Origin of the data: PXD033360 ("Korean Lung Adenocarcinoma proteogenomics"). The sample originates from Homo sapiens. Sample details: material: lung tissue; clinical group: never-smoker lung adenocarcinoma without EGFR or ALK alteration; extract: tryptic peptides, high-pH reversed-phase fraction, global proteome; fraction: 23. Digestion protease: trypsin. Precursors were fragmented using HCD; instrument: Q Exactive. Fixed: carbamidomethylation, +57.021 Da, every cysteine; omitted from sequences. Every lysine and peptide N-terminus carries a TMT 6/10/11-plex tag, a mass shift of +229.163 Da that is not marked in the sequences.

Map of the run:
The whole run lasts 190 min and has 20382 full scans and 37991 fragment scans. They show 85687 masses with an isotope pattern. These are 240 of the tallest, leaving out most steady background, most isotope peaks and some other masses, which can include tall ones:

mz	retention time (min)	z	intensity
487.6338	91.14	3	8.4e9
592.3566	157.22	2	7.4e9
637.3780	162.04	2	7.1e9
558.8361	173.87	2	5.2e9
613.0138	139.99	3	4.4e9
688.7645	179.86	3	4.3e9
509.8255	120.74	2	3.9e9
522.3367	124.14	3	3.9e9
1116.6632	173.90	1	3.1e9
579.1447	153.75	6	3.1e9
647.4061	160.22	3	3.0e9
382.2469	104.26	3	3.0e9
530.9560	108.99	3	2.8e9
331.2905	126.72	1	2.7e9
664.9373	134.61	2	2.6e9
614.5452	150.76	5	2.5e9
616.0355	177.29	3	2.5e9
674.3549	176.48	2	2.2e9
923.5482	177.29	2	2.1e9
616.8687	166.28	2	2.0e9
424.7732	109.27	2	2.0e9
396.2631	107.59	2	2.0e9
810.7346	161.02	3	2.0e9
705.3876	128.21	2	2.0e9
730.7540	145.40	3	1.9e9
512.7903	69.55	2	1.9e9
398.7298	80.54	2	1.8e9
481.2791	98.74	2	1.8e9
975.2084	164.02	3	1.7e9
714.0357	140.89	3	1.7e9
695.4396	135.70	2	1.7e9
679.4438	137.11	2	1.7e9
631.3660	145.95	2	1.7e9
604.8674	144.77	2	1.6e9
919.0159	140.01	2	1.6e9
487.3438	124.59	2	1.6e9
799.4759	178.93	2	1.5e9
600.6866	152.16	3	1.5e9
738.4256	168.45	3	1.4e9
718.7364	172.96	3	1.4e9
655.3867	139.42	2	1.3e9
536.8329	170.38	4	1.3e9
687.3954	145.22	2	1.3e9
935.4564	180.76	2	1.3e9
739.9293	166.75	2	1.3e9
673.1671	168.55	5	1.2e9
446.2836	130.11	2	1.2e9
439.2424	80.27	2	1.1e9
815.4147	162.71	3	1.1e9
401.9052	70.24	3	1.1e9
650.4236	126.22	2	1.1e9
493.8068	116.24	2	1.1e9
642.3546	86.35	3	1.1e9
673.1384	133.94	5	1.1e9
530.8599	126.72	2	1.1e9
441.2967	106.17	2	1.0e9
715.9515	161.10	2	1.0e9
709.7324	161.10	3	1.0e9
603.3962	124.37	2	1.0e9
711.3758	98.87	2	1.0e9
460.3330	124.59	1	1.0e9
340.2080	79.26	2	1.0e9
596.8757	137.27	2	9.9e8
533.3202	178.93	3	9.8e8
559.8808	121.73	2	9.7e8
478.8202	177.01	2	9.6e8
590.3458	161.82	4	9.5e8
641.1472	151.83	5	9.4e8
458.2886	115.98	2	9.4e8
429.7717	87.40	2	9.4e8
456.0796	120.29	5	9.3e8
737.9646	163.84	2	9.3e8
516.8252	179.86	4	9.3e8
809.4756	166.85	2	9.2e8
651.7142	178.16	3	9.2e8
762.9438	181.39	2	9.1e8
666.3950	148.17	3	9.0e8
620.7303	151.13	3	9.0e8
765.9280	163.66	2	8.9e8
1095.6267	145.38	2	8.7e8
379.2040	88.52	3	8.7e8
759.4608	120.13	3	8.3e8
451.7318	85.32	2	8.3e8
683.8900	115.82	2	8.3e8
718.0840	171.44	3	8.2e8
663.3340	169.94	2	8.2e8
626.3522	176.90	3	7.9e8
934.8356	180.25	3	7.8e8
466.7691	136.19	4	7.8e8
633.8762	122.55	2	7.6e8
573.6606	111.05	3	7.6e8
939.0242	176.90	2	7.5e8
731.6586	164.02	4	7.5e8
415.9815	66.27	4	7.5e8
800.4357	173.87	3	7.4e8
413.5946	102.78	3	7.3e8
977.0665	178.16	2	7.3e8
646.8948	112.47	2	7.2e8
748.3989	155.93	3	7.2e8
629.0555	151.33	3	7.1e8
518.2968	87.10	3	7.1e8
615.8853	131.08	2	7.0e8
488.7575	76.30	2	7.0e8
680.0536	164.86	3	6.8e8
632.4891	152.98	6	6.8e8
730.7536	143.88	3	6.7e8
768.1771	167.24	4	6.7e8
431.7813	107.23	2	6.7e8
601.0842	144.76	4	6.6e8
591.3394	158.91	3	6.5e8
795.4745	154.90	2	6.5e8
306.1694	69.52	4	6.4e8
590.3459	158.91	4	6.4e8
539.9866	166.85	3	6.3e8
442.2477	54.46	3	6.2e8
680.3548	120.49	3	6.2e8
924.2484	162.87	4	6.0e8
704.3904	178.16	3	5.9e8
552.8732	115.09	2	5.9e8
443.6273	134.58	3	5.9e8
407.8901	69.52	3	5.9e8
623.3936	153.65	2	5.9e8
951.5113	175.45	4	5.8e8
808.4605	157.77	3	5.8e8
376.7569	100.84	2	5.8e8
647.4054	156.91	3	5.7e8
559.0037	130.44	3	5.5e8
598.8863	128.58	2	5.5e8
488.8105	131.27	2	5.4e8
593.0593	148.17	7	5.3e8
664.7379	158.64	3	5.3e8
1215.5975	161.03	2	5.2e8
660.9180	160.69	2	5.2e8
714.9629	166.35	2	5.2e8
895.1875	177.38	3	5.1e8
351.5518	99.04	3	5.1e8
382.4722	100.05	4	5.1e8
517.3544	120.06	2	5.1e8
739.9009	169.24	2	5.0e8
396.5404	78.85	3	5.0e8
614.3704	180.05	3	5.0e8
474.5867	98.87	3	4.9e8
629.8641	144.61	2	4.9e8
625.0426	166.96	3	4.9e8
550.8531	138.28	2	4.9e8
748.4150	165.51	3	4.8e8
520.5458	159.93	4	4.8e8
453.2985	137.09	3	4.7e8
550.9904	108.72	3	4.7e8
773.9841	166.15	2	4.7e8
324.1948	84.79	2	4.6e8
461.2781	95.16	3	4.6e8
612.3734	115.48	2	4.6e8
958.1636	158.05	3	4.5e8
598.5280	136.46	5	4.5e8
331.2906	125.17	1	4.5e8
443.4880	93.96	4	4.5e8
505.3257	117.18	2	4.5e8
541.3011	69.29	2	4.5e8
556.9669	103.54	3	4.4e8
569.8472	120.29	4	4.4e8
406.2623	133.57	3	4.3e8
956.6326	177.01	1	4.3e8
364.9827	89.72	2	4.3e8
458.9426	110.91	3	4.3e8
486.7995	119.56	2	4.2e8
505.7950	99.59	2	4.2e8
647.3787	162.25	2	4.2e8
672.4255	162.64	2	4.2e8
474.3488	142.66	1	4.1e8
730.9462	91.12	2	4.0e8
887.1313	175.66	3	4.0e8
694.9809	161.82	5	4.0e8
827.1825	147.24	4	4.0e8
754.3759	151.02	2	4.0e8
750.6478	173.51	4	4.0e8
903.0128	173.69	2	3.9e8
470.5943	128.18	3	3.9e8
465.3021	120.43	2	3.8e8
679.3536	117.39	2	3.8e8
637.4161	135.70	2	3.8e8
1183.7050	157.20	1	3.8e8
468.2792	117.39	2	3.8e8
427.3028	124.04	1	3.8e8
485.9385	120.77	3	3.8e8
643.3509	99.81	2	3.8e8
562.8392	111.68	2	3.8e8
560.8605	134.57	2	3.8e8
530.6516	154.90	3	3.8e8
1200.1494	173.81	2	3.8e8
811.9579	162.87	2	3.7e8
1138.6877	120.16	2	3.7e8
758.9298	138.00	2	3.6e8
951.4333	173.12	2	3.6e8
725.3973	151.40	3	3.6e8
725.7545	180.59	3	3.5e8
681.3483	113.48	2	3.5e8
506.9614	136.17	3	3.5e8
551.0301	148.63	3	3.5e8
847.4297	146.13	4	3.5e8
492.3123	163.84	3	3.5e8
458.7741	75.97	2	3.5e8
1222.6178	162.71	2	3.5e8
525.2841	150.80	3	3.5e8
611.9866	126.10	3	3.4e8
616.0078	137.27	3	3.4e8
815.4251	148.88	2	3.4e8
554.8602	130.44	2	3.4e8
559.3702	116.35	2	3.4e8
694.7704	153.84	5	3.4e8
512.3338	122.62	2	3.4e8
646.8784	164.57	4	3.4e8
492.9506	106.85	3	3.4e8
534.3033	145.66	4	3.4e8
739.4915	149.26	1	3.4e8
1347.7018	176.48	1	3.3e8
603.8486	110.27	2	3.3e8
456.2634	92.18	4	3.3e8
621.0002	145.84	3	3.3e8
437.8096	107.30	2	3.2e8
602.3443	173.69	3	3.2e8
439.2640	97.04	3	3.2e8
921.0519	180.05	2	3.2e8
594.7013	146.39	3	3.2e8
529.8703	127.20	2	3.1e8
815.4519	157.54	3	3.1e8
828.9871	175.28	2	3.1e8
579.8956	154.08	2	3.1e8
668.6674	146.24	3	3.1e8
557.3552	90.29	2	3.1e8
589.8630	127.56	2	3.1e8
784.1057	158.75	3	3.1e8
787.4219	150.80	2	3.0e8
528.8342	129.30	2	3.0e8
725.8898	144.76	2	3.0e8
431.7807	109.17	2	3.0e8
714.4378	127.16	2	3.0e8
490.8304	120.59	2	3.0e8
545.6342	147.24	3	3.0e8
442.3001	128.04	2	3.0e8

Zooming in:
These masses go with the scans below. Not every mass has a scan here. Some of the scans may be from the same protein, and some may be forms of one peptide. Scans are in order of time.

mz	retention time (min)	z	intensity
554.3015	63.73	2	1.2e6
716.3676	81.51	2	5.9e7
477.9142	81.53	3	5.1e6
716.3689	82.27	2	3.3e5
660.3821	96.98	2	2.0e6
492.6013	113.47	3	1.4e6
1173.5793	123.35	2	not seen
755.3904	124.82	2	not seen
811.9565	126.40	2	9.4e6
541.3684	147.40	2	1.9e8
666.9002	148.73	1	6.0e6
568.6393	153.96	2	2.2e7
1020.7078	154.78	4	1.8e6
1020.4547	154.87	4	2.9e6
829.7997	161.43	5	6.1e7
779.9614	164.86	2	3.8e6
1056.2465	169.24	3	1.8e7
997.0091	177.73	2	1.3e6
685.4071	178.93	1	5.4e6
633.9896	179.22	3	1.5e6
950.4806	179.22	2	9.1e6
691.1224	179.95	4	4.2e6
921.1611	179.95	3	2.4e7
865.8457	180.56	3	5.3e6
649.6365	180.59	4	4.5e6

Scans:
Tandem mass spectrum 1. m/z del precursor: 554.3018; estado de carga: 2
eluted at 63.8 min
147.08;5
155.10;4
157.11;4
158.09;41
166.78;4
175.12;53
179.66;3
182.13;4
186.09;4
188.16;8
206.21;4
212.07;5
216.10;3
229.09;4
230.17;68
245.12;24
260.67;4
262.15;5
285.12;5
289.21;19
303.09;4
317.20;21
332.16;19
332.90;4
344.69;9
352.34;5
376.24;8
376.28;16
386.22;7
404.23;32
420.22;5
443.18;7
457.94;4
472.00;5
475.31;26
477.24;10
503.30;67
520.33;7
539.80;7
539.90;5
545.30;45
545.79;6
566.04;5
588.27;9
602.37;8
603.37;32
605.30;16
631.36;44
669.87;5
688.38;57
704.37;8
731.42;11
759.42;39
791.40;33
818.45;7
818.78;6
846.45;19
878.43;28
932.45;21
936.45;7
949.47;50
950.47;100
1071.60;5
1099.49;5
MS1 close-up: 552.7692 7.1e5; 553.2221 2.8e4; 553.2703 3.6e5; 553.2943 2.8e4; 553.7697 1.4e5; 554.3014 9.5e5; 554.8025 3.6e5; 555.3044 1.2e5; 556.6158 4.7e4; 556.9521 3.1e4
Peak annotations: y1 = 175.12, y2 = 262.15, y4 = 420.22, y5 = 477.24, y6 = 605.30, y7 = 704.37, y8 = 791.40, b1 = 317.20, b2 = 404.23, b3 = 503.30, b4 = 631.36, b5 = 688.38, b6 = 759.42, b7 = 846.45, y1-18 = 157.11, y1-17 = 158.09, y2-17 = 245.12, y3-17 = 332.16, y6-17 = 588.27, b2-18 = 386.22, a1 = 289.21, a2 = 376.24, a3 = 475.31, a4 = 603.37, a6 = 731.42, a7 = 818.45, parent-18^2+ = 545.30, parent-17^2+ = 545.79, internal QG = 186.09, internal GAS = 216.10, tag ion = 230.17
ID: SSVQGASSR [99%]

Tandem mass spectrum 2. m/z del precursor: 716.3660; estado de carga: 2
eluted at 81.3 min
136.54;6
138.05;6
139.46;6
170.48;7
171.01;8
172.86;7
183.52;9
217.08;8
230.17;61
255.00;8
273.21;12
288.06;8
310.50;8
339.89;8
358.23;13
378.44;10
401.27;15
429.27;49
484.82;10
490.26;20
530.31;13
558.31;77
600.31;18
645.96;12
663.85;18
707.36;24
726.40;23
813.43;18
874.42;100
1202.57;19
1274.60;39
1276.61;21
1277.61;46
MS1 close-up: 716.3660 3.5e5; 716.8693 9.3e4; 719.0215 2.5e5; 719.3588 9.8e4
Peak annotations: y4 = 490.26, y8 = 874.42, b2 = 358.23, b3 = 429.27, b4 = 558.31, b6 = 726.40, b7 = 813.43, b11^2+ = 663.85, a1 = 273.21, a3 = 401.27, a4 = 530.31, parent-18^2+ = 707.36, internal SE = 217.08, tag ion = 230.17
ID: AGAEPASEREVS [99%]

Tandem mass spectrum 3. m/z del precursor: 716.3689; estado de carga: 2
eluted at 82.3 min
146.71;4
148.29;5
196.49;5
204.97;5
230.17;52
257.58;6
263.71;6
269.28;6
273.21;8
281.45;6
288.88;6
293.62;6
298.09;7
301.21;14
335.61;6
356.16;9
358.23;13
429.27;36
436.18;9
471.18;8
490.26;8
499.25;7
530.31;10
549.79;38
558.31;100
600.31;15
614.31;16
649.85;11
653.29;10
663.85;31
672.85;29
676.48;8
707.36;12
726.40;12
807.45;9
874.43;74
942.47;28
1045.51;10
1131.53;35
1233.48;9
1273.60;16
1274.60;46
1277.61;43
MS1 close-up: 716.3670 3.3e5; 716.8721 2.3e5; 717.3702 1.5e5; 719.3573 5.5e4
Same precursor as scan 2. Shared peaks include scan 2's b2, b3, b4, b6, b11^2+, y4 and y8.
Peak annotations: y4 = 490.26, y8 = 874.43, y11 = 1131.53, b1 = 301.21, b2 = 358.23, b3 = 429.27, b4 = 558.31, b6 = 726.40, b8 = 942.47, b9^2+ = 549.79, b10^2+ = 614.31, b11^2+ = 663.85, a1 = 273.21, a4 = 530.31, tag ion = 230.17
ID: AGAEPASEREVS [99%]

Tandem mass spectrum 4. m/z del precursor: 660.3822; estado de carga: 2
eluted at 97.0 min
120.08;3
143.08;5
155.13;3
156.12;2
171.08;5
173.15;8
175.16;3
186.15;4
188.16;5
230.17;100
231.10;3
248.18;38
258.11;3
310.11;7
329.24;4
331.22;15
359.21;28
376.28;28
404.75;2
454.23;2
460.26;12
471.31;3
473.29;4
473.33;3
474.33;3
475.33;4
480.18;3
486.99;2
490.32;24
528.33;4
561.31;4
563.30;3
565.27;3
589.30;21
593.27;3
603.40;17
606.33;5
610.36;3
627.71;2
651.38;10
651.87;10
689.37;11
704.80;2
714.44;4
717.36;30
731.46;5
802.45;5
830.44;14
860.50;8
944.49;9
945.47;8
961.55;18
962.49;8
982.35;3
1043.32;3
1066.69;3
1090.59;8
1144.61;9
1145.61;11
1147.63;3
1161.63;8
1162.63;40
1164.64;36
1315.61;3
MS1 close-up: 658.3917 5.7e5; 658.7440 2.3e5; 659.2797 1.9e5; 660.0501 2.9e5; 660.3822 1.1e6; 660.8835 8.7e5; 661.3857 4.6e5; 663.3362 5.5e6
Peak annotations: y1 = 376.28, y2 = 490.32, y3 = 603.40, y4 = 731.46, y5 = 860.50, y6 = 961.55, b1 = 359.21, b2 = 460.26, b3 = 589.30, b4 = 717.36, b5 = 830.44, b6 = 944.49, y2-17 = 473.29, y4-17 = 714.44, a1 = 331.22, a3 = 561.31, a4 = 689.37, a5 = 802.45, parent-18^2+ = 651.38, parent-17^2+ = 651.87, tag ion = 230.17
ID: ETEQINK [55%]; alternatively ETEQLNK [40%]
Mass alone cannot separate the I and L versions.

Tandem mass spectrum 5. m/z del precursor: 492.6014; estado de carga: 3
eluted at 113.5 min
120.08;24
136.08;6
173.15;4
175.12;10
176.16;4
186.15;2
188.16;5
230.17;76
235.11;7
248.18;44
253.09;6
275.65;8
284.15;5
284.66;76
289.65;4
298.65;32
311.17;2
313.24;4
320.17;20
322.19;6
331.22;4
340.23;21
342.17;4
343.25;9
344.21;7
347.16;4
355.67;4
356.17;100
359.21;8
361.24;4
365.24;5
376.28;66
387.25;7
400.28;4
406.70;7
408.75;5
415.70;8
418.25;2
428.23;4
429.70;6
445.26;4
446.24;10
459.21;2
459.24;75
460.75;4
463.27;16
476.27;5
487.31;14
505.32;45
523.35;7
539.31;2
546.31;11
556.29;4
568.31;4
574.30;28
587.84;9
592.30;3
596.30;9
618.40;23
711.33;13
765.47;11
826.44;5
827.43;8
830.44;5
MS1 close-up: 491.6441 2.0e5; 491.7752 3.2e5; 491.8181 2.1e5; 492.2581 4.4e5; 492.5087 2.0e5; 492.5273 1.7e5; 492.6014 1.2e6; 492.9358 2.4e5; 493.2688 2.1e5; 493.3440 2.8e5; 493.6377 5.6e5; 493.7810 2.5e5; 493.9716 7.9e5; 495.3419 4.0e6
Peak annotations: y1 = 376.28, y2 = 505.32, y3 = 618.40, y4 = 765.47, b1 = 344.21, b2 = 459.24, b3 = 596.30, b3^2+ = 298.65, b4 = 711.33, b4^2+ = 356.17, b5^2+ = 429.70, y2-18 = 487.31, b3-18^2+ = 289.65, b4-18^2+ = 347.16, a3 = 568.31, internal DH = 253.09, imm. F = 120.08, tag ion = 230.17
ID: NDHDFLEK [99%]

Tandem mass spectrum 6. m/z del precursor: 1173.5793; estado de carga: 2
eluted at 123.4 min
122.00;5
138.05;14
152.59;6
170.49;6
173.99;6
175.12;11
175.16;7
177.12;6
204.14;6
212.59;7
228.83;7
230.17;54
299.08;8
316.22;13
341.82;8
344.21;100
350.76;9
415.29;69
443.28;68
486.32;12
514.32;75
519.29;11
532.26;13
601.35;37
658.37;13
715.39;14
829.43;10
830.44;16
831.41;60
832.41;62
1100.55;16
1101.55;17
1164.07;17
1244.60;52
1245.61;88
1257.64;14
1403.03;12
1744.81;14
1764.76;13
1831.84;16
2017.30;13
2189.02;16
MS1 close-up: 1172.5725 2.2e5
Peak annotations: y1 = 175.12, y4 = 532.26, y7 = 831.41, y11 = 1244.60, b1 = 344.21, b2 = 443.28, b3 = 514.32, b4 = 601.35, b5 = 658.37, b6 = 715.39, b8 = 829.43, b11 = 1100.55, a1 = 316.22, a2 = 415.29, a3 = 486.32, parent-17^2+ = 1164.07, tag ion = 230.17, b8 iso1 = 830.44, y7 iso1 = 832.41, b11 iso1 = 1101.55, y11 iso1 = 1245.61
ID: NVASGGGGVGDGVQEPTTGNWR at M+2 [99%]

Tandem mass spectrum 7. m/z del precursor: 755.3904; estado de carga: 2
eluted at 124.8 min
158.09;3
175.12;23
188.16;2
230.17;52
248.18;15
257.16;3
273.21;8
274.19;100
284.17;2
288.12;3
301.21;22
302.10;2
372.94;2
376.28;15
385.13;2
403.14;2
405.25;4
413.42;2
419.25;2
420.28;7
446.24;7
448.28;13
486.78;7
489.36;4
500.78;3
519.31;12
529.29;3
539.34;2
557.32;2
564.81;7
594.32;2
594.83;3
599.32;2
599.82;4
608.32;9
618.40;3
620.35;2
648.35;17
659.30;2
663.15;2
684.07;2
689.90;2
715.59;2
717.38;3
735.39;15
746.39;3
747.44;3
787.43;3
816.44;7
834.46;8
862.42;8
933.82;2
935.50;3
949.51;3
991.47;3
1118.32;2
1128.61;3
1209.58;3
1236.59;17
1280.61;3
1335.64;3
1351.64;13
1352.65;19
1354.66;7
Peak annotations: y1 = 175.12, y2 = 274.19, y4 = 446.24, y8 = 862.42, y9 = 991.47, y11 = 1209.58, b1 = 301.21, b2 = 448.28, b3 = 519.31, b4 = 648.35, b5 = 735.39, b6 = 834.46, b7 = 935.50, b10 = 1236.59, y1-17 = 158.09, y2-17 = 257.16, y6-17 = 659.30, b5-18 = 717.38, b6-18 = 816.44, a1 = 273.21, a2 = 420.28, parent-18^2+ = 746.39, internal AES = 288.12, internal EGD = 302.10, internal TEGD = 403.14, tag ion = 230.17
ID: AFAESVTEGDVR [99%]

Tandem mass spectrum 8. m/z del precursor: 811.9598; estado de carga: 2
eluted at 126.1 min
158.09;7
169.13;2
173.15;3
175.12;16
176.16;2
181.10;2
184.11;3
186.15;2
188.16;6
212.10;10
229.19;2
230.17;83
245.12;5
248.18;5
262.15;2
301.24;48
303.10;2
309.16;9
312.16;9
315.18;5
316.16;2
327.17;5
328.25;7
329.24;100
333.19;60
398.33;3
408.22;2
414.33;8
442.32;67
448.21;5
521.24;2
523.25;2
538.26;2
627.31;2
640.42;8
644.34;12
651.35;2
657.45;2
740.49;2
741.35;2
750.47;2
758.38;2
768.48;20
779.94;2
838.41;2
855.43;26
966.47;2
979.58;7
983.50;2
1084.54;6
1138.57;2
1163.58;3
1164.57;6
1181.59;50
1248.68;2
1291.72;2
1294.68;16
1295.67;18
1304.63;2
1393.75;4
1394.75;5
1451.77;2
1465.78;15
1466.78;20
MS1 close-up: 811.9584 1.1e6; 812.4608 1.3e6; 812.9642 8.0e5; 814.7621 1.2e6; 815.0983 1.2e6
Peak annotations: y1 = 175.12, y2 = 262.15, y3 = 333.19, y4 = 448.21, y6 = 644.34, y7 = 758.38, y8 = 855.43, y9 = 983.50, y10 = 1084.54, y11 = 1181.59, y12 = 1294.68, b1 = 329.24, b2 = 442.32, b4 = 640.42, b5 = 768.48, b7 = 979.58, y1-17 = 158.09, y2-17 = 245.12, y3-18 = 315.18, y3-17 = 316.16, y6-17 = 627.31, y7-17 = 741.35, y8-17 = 838.41, y9-17 = 966.47, y11-18 = 1163.58, y11-17 = 1164.57, b5-18 = 750.47, a1 = 301.24, a2 = 414.33, a5 = 740.49, internal PN-28 = 184.11, internal PN = 212.10, internal PNP = 309.16, internal PVD = 312.16, internal PTQ = 327.17, internal PNPV = 408.22, internal PNPVD = 523.25, internal PTQPN = 538.26, tag ion = 230.17, y12 iso1 = 1295.67
ID: VLPTQPNPVDASR [99%]

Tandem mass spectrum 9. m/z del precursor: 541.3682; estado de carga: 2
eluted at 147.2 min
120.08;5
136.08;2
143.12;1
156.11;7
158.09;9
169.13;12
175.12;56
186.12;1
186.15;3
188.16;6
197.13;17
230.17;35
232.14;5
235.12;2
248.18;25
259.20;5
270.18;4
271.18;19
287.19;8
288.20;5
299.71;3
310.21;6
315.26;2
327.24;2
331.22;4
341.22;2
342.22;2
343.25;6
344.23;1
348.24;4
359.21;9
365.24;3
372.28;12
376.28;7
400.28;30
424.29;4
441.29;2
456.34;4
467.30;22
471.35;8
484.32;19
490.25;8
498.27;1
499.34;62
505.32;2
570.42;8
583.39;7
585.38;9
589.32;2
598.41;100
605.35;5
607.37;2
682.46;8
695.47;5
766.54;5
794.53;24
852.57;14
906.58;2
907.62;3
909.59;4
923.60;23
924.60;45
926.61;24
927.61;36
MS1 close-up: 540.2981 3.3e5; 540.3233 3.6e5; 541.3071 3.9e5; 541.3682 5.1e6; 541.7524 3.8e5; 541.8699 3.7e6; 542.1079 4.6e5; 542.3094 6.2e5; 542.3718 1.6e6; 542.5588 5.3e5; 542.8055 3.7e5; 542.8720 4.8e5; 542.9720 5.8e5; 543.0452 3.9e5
Peak annotations: y1 = 175.12, y2 = 288.20, y4 = 484.32, y5 = 583.39, y6 = 682.46, b1 = 287.19, b2 = 400.28, b3 = 499.34, b4 = 598.41, b5 = 695.47, b6 = 794.53, b7 = 907.62, y1-17 = 158.09, y2-17 = 271.18, y4-17 = 467.30, a1 = 259.20, a2 = 372.28, a3 = 471.35, a4 = 570.42, a6 = 766.54, internal VP-28 = 169.13, internal VP = 197.13, internal PVI = 310.21, tag ion = 230.17
ID: GLVVPVIR [99%]

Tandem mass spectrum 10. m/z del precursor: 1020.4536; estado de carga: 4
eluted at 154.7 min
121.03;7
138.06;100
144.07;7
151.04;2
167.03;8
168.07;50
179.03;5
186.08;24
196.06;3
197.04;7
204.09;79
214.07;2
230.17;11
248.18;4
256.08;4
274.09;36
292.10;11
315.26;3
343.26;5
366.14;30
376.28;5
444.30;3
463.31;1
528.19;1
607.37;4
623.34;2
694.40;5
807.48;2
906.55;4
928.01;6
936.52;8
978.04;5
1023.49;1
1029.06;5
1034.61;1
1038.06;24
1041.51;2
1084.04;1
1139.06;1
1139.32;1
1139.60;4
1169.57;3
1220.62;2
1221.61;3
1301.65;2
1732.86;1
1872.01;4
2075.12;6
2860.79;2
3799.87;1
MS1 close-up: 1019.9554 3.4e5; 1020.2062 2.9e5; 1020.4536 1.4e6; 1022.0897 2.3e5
Peak annotations: y1 = 376.28, y2 = 463.31, y3 = 623.34, b1 = 343.26, b2 = 444.30, b3 = 607.37, b4 = 694.40, b5 = 807.48, b6 = 906.55, b7 = 1034.61, a1 = 315.26, oxonium HexNAc fragment = 138.06, oxonium HexNAc fragment = 144.07, oxonium HexNAc-2H2O = 168.07, oxonium HexNAc-H2O = 186.08, oxonium HexNAc = 204.09, oxonium NeuAc-H2O = 274.09, oxonium NeuAc = 292.10, oxonium HexHexNAc = 366.14, oxonium Hex2HexNAc = 528.19, Y0^2+ = 936.52, Y1^2+ = 1038.06, Y2^2+ = 1139.60, Y3^2+ = 1220.62, Y4^2+ = 1301.65, Y1 = 2075.12, tag ion = 230.17
ID: ITYSIVQTN(+2204.77)CSK at M+2 [90%]

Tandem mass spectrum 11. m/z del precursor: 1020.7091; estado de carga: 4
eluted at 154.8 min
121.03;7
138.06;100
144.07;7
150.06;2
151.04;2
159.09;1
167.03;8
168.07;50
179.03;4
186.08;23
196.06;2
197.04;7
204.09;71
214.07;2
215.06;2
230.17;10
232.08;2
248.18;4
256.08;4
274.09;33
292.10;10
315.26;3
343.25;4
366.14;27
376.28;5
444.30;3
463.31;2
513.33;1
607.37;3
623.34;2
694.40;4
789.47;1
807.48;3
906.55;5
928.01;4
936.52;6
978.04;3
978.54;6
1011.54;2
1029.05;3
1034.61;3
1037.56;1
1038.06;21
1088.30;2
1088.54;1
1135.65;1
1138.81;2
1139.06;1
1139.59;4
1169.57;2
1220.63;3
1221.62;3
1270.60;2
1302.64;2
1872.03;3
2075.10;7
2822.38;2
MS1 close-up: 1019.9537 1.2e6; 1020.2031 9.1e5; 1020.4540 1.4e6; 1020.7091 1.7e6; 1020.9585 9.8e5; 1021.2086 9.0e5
Peak annotations: y1 = 376.28, y2 = 463.31, y3 = 623.34, b1 = 343.25, b2 = 444.30, b3 = 607.37, b4 = 694.40, b5 = 807.48, b6 = 906.55, b7 = 1034.61, b5-18 = 789.47, a1 = 315.26, oxonium HexNAc fragment = 138.06, oxonium HexNAc fragment = 144.07, oxonium HexNAc-2H2O = 168.07, oxonium HexNAc-H2O = 186.08, oxonium HexNAc = 204.09, oxonium NeuAc-H2O = 274.09, oxonium NeuAc = 292.10, oxonium HexHexNAc = 366.14, Y0^2+ = 936.52, Y1^2+ = 1038.06, Y2^2+ = 1139.59, Y3^2+ = 1220.63, Y0 = 1872.03, Y1 = 2075.10, tag ion = 230.17
ID: ITYSIVQTNCSK with an N-glycan of about 2206 Da, composition not settled, taking the precursor as the M+2 isotope peak [90%]

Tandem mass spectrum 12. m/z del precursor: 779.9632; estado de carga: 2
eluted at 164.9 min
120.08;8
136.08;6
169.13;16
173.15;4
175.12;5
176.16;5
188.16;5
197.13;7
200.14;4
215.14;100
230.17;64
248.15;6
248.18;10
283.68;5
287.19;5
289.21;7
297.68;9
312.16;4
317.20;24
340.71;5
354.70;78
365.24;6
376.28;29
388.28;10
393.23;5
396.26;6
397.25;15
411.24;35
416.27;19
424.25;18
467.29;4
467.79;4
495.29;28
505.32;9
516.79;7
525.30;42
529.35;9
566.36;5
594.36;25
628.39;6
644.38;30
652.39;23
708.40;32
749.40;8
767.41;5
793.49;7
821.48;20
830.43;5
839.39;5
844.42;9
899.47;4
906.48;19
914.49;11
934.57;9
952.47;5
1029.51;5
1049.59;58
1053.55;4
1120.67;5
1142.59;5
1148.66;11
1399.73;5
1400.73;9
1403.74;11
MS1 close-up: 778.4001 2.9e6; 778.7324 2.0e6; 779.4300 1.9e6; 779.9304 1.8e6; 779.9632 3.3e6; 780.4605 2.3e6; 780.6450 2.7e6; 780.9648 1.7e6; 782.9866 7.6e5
Peak annotations: y2 = 215.14, b1 = 287.19, b2 = 424.25, b3 = 495.29, b4 = 594.36, b5 = 708.40, b6 = 821.48, b6^2+ = 411.24, b7 = 934.57, b7^2+ = 467.79, b8 = 1049.59, b8^2+ = 525.30, b9 = 1148.66, y2-18 = 197.13, b8-17^2+ = 516.79, a2 = 396.26, a3 = 467.29, a4 = 566.36, a6 = 793.49, a9 = 1120.67, internal DVP = 312.16, tag ion = 230.17
ID: GHAVNLLDVPVPV [99%]

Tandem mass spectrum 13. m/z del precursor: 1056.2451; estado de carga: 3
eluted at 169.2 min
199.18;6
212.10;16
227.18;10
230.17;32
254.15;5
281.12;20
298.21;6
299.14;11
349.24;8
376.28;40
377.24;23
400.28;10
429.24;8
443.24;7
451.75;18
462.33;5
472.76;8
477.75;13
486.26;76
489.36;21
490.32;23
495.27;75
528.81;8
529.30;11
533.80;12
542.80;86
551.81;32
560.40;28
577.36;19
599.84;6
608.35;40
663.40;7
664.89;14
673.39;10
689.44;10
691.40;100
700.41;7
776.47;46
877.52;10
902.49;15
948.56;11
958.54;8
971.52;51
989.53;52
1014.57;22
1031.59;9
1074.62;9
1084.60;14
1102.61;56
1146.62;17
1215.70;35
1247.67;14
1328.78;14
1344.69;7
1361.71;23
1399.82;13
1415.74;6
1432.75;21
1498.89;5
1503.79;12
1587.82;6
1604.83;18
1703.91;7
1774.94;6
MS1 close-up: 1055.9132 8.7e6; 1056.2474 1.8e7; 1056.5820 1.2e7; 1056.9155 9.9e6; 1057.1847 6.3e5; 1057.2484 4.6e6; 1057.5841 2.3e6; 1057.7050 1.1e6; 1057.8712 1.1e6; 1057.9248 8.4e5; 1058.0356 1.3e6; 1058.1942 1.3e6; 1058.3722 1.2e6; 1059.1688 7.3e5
Peak annotations: y1 = 376.28, y2 = 489.36, y3 = 560.40, y4 = 689.44, y5 = 776.47, y6 = 877.52, y7 = 948.56, b1 = 377.24, b2 = 490.32, b3 = 577.36, b4 = 691.40, b6 = 902.49, b7 = 989.53, b8 = 1102.61, b9 = 1215.70, b10 = 1328.78, b11 = 1399.82, b12 = 1498.89, y8-64 = 1031.59, y9-64 = 1146.62, y10-64 = 1247.67, y11-64 = 1361.71, y12-64 = 1432.75, y13-64 = 1503.79, y14-64 = 1604.83, y15-64 = 1703.91, y16-64 = 1774.94, b4-18 = 673.39, b7-18 = 971.52, b8-18 = 1084.60, a1 = 349.24, a2 = 462.33, a4 = 663.40, a8 = 1074.62, internal II-28 = 199.18, internal NP = 212.10, internal II = 227.18, internal SNP-18 = 281.12, internal ILA = 298.21, internal SNP = 299.14, tag ion = 230.17
ID: FISNPNSIILAVTAANTDM(+15.99)ATSEALK [99%]

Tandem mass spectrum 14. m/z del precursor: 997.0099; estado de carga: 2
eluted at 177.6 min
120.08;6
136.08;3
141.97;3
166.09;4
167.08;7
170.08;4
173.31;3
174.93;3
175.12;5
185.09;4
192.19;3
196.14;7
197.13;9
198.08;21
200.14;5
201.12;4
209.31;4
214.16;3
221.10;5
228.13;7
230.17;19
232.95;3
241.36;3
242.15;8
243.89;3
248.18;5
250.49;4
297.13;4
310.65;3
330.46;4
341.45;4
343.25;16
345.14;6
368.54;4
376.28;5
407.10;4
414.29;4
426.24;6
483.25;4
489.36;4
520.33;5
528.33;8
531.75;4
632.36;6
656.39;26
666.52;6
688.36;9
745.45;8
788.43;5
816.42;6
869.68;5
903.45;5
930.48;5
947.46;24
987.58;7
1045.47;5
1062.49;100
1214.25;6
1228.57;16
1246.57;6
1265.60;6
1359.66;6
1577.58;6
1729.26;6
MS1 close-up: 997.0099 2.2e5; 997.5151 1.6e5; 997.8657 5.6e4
Peak annotations: y1 = 166.09, b1 = 343.25, b2 = 414.29, b3 = 528.33, b4 = 656.39, b5 = 816.42, b6 = 947.46, b7 = 1062.49, b9 = 1246.57, b10 = 1359.66, b7-17 = 1045.47, b9-18 = 1228.57, a5 = 788.43, internal PS-18 = 167.08, internal PS = 185.09, internal QV-28 = 200.14, internal SL = 201.12, internal LQ-28 = 214.16, internal QV = 228.13, internal LQ = 242.15, internal PSLQ = 426.24, imm. F = 120.08, tag ion = 230.17
ID: IANQCMDPSLQVQLF [99%]

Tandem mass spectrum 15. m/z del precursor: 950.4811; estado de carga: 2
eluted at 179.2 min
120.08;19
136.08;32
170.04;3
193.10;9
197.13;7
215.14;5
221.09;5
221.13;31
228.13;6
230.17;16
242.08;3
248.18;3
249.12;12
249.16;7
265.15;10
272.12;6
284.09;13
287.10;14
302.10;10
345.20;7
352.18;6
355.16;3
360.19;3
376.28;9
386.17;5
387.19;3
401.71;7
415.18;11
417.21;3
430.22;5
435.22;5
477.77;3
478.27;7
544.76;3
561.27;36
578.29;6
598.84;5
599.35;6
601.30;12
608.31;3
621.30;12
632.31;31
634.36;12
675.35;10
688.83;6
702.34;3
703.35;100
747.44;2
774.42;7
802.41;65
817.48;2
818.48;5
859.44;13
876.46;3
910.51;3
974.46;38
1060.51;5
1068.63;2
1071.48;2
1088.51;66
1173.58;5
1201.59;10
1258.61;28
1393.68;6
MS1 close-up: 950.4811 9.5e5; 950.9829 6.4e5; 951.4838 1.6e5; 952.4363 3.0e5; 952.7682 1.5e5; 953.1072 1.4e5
Peak annotations: y2 = 265.15, b1 = 345.20, b3 = 561.27, b4 = 632.31, b5 = 703.35, b6 = 802.41, b7 = 859.44, b8 = 974.46, b9 = 1088.51, b10 = 1201.59, b11 = 1258.61, b9-17 = 1071.48, a5 = 675.35, a6 = 774.42, a9 = 1060.51, internal GY-28 = 193.10, internal IT-18 = 197.13, internal IT = 215.14, internal GY = 221.09, internal TF-28 = 221.13, internal NI = 228.13, internal TF = 249.12, internal VGD = 272.12, internal GDN = 287.10, internal VGDN = 386.17, internal GYIT = 435.22, imm. F = 120.08, imm. Y = 136.08, tag ion = 230.17
ID: DTDAAVGDNIGYITFV [99%]

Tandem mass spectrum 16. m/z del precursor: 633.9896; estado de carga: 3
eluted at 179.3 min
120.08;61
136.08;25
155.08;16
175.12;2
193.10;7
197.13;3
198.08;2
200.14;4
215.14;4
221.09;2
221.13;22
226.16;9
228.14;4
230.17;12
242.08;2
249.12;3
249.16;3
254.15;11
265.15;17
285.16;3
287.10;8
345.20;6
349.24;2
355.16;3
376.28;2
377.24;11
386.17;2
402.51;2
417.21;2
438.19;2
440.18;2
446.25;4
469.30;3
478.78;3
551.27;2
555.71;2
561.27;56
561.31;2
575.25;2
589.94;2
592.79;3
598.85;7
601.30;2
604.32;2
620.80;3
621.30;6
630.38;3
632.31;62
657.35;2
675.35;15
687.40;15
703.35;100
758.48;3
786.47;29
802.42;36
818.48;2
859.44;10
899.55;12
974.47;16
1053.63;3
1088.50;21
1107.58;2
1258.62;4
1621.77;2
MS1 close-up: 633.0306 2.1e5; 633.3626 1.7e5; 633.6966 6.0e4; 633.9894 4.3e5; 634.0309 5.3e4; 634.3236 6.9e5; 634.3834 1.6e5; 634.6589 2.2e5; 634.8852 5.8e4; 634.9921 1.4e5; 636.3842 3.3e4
Same neutral mass as scan 15, in a different charge state and at about the same time. Recurring here: scan 15's b4, b5, b6, b7, b8, b9, b11 and y2.
Peak annotations: y2 = 265.15, b1 = 345.20, b2 = 446.25, b3 = 561.27, b4 = 632.31, b5 = 703.35, b6 = 802.42, b7 = 859.44, b8 = 974.47, b9 = 1088.50, b11 = 1258.62, a4 = 604.32, a5 = 675.35, internal GY-28 = 193.10, internal IT-18 = 197.13, internal NI-28 = 200.14, internal IT = 215.14, internal GY = 221.09, internal TF-28 = 221.13, internal NI = 228.14, internal TF = 249.12, internal NIG = 285.16, internal GDN = 287.10, internal VGDN = 386.17, imm. F = 120.08, imm. Y = 136.08, tag ion = 230.17
ID: DTDAAVGDNIGYITFV [99%]

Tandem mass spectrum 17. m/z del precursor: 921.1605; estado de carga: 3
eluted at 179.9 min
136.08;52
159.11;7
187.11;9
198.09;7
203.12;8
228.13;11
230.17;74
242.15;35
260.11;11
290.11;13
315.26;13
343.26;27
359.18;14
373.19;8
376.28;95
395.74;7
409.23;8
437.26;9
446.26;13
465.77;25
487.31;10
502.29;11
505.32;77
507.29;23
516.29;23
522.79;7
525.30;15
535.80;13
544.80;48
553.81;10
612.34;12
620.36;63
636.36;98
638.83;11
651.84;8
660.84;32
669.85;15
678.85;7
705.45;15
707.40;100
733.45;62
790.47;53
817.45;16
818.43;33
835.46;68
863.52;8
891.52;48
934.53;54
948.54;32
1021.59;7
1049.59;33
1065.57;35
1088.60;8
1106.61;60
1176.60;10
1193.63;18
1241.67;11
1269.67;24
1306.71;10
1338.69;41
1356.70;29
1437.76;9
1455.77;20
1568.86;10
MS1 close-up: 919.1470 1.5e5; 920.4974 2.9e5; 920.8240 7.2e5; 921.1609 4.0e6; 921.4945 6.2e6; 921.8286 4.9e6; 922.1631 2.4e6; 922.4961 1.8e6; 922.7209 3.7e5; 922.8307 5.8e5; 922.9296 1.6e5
Peak annotations: y1 = 376.28, y2 = 505.32, y3 = 636.36, y4 = 707.40, y5 = 835.46, y6 = 934.53, y7 = 1065.57, y8 = 1193.63, y9 = 1306.71, b1 = 343.26, b3 = 620.36, b4 = 733.45, b5 = 790.47, b6 = 891.52, b7 = 948.54, b8 = 1049.59, b9 = 1106.61, b10 = 1269.67, b11 = 1356.70, b12 = 1455.77, b13 = 1568.86, y2-18 = 487.31, y5-18 = 817.45, y5-17 = 818.43, y5-18^2+ = 409.23, y8-17 = 1176.60, b9-18 = 1088.60, b11-18 = 1338.69, b12-18 = 1437.76, a1 = 315.26, a4 = 705.45, a6 = 863.52, a8 = 1021.59, a10 = 1241.67, internal SV-28 = 159.11, internal SV = 187.11, internal NL = 228.13, internal LQ = 242.15, internal QM = 260.11, internal QMV = 359.18, internal LQM = 373.19, imm. Y = 136.08, tag ion = 230.17
ID: IYNLGTGTGYSVLQMVQAMEK [99%]

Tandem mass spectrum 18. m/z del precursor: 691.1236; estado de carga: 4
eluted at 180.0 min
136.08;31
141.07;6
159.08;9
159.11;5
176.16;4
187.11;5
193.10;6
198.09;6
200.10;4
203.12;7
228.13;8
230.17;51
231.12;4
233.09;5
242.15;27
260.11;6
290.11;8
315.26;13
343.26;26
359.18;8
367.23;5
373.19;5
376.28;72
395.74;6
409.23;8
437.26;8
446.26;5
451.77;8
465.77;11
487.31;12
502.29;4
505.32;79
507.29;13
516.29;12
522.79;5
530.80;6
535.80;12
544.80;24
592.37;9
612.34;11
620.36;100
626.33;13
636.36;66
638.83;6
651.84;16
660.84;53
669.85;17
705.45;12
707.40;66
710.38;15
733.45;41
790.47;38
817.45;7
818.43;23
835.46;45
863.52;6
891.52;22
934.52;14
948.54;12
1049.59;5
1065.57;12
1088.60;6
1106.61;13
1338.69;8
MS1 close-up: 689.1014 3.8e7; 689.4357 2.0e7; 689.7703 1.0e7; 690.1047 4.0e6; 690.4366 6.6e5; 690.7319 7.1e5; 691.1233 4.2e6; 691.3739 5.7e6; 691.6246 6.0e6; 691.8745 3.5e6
The same neutral mass as scan 17, at another charge and at about the same time. Shared peaks include that scan's b9, y1, y2, y3, y4, y5, y6 and y7.
Peak annotations: y1 = 376.28, y2 = 505.32, y3 = 636.36, y4 = 707.40, y5 = 835.46, y6 = 934.52, y7 = 1065.57, b1 = 343.26, b3 = 620.36, b4 = 733.45, b5 = 790.47, b6 = 891.52, b7 = 948.54, b8 = 1049.59, b9 = 1106.61, y2-18 = 487.31, y5-18 = 817.45, y5-17 = 818.43, y5-18^2+ = 409.23, b9-18 = 1088.60, b11-18 = 1338.69, a1 = 315.26, a3 = 592.37, a4 = 705.45, a6 = 863.52, internal GT-18 = 141.07, internal GT = 159.08, internal SV-28 = 159.11, internal SV = 187.11, internal QA = 200.10, internal MV-28 = 203.12, internal NL = 228.13, internal MV = 231.12, internal LQ = 242.15, internal QM = 260.11, internal QMV = 359.18, internal LQM = 373.19, imm. Y = 136.08, tag ion = 230.17
ID: IYNLGTGTGYSVLQMVQAMEK [99%]

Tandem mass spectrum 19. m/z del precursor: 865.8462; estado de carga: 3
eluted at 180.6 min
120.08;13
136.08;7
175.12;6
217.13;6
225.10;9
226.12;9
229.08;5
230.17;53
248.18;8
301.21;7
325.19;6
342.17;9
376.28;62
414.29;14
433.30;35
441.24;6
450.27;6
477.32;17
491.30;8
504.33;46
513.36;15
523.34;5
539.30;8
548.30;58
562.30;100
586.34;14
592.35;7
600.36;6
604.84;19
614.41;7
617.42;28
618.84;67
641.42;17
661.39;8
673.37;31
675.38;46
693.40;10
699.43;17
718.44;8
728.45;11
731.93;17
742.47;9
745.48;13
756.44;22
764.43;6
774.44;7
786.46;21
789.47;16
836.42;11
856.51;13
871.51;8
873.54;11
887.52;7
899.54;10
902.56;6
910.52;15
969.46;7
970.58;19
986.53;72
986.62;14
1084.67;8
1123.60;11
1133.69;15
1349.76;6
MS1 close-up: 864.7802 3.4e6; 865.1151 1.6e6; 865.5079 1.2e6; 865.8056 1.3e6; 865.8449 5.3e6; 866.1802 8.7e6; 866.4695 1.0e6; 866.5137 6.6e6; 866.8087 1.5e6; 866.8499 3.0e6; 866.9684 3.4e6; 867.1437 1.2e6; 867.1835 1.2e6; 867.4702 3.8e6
Peak annotations: y1 = 376.28, y2 = 433.30, y3 = 504.33, y4 = 617.42, y5 = 745.48, y6 = 873.54, y7 = 986.62, y8 = 1133.69, b1 = 301.21, b2 = 414.29, b3 = 513.36, b4 = 641.42, b5 = 742.47, b6 = 871.51, b7 = 986.53, b8 = 1123.60, b8^2+ = 562.30, b9^2+ = 618.84, b10 = 1349.76, b10^2+ = 675.38, b11^2+ = 731.93, y5-17 = 728.45, y6-17 = 856.51, imm. F = 120.08, tag ion = 230.17
ID: ALVQTEDHLLLFLQQLAGK [99%]
Probably mixed in: DGLALGPGPFVTALEYATDTK, charge 3, m/z 865.48; its peaks: y2 = 477.32, b4 = 586.34, y3 = 592.35, y4 = 693.40, b5 = 699.43, b6 = 756.44, y5 = 764.43, b8 = 910.52

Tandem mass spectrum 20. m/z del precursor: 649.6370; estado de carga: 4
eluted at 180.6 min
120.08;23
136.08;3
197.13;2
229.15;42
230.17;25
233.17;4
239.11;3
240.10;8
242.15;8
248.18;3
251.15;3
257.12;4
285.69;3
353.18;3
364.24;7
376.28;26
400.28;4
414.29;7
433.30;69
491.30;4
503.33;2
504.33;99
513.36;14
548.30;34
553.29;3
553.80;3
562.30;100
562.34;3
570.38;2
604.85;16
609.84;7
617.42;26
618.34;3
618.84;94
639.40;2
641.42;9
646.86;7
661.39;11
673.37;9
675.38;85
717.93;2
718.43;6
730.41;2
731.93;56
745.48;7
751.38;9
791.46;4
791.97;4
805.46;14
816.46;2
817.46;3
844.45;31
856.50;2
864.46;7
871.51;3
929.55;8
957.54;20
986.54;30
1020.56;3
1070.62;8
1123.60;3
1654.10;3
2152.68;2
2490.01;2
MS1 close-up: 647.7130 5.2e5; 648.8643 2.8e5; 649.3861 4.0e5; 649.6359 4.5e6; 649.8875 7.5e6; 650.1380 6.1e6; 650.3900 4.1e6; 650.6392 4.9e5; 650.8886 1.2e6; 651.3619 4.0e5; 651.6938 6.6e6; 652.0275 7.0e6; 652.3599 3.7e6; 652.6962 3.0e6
Same neutral mass as scan 19, at another charge and at about the same time. Shared peaks include scan 19's b9^2+, b10^2+, b11^2+, y1, y2, y3, y4 and y5.
Peak annotations: y1 = 376.28, y2 = 433.30, y3 = 504.33, y4 = 617.42, y5 = 745.48, b2 = 414.29, b3 = 513.36, b4 = 641.42, b6 = 871.51, b7 = 986.54, b8 = 1123.60, b8^2+ = 562.30, b9^2+ = 618.84, b10^2+ = 675.38, b11^2+ = 731.93, b12^2+ = 805.46, y6-17 = 856.50, b8-18^2+ = 553.29, b9-18^2+ = 609.84, internal LQ = 242.15, internal HL = 251.15, internal QQ = 257.12, internal HLL = 364.24, imm. F = 120.08, tag ion = 230.17, b8-18^2+ iso1 = 553.80
ID: ALVQTEDHLLLFLQQLAGK [99%]

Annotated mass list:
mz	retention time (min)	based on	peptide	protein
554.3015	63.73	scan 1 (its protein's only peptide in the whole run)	SSVQGASSR	BAG3 (rests on one peptide)
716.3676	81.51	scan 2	AGAEPASEREVS	KNG1 (or a close relative)
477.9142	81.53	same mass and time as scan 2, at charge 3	AGAEPASEREVS	KNG1 (or a close relative)
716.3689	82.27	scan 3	AGAEPASEREVS	KNG1 (or a close relative)
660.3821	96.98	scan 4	ETEQINK (I or L uncertain)	VPS35 (or a close relative)
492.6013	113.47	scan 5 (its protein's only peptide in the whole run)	NDHDFLEK	STARD13 (rests on one peptide)
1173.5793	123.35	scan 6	NVASGGGGVGDGVQEPTTGNWR at M+2	DNM1L
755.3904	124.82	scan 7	AFAESVTEGDVR	DLST
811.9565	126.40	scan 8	VLPTQPNPVDASR	EMC1
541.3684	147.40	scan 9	GLVVPVIR	DLST
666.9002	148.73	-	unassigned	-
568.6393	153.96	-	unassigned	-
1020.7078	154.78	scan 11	ITYSIVQTNCSK carrying about 2206 Da of N-glycan of unsettled composition, taking the precursor as the M+2 isotope peak	KNG1 (or a close relative)
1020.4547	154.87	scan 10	ITYSIVQTN(+2204.77)CSK at M+2	KNG1 (or a close relative)
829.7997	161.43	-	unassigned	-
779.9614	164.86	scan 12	GHAVNLLDVPVPV	DNM1L
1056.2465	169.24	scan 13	FISNPNSIILAVTAANTDM(+15.99)ATSEALK	DNM1L
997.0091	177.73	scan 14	IANQCMDPSLQVQLF	VPS35
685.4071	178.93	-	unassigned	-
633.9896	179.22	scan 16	DTDAAVGDNIGYITFV	ARPC2
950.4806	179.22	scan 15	DTDAAVGDNIGYITFV	ARPC2
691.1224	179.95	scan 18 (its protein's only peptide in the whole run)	IYNLGTGTGYSVLQMVQAMEK	GALE (rests on one peptide)
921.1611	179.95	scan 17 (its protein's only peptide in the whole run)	IYNLGTGTGYSVLQMVQAMEK	GALE (rests on one peptide)
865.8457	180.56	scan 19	ALVQTEDHLLLFLQQLAGK	EMC1
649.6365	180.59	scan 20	ALVQTEDHLLLFLQQLAGK	EMC1

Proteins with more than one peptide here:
- Scans 2, 3, 10 and 11: 2 peptides of Isoform LMW of Kininogen-1 (KNG1, P01042-2). These scans cover residues 197-208 and 416-427 of its 427 residues. Each could also come from a close relative.
- Scans 4 and 14: 2 peptides of Vacuolar protein sorting-associated protein 35 (VPS35, Q96QK1). These scans cover residues 706-720 and 762-768 of its 796 residues. 1 of the peptides could also come from a close relative.
- Scans 6, 12 and 13: 3 peptides of Dynamin-1-like protein (DNM1L, O00429). These scans cover residues 173-198, 569-590 and 620-632 of its 736 residues.
- Scans 7 and 9: 2 peptides of Dihydrolipoyllysine-residue succinyltransferase component of 2-oxoglutarate dehydrogenase complex, mitochondrial (DLST, P36957). These scans cover residues 77-88 and 326-333 of its 453 residues.
- Scans 8, 19 and 20: 2 peptides of ER membrane protein complex subunit 1 (EMC1, Q8N766). These scans cover residues 276-288 and 421-439 of its 993 residues.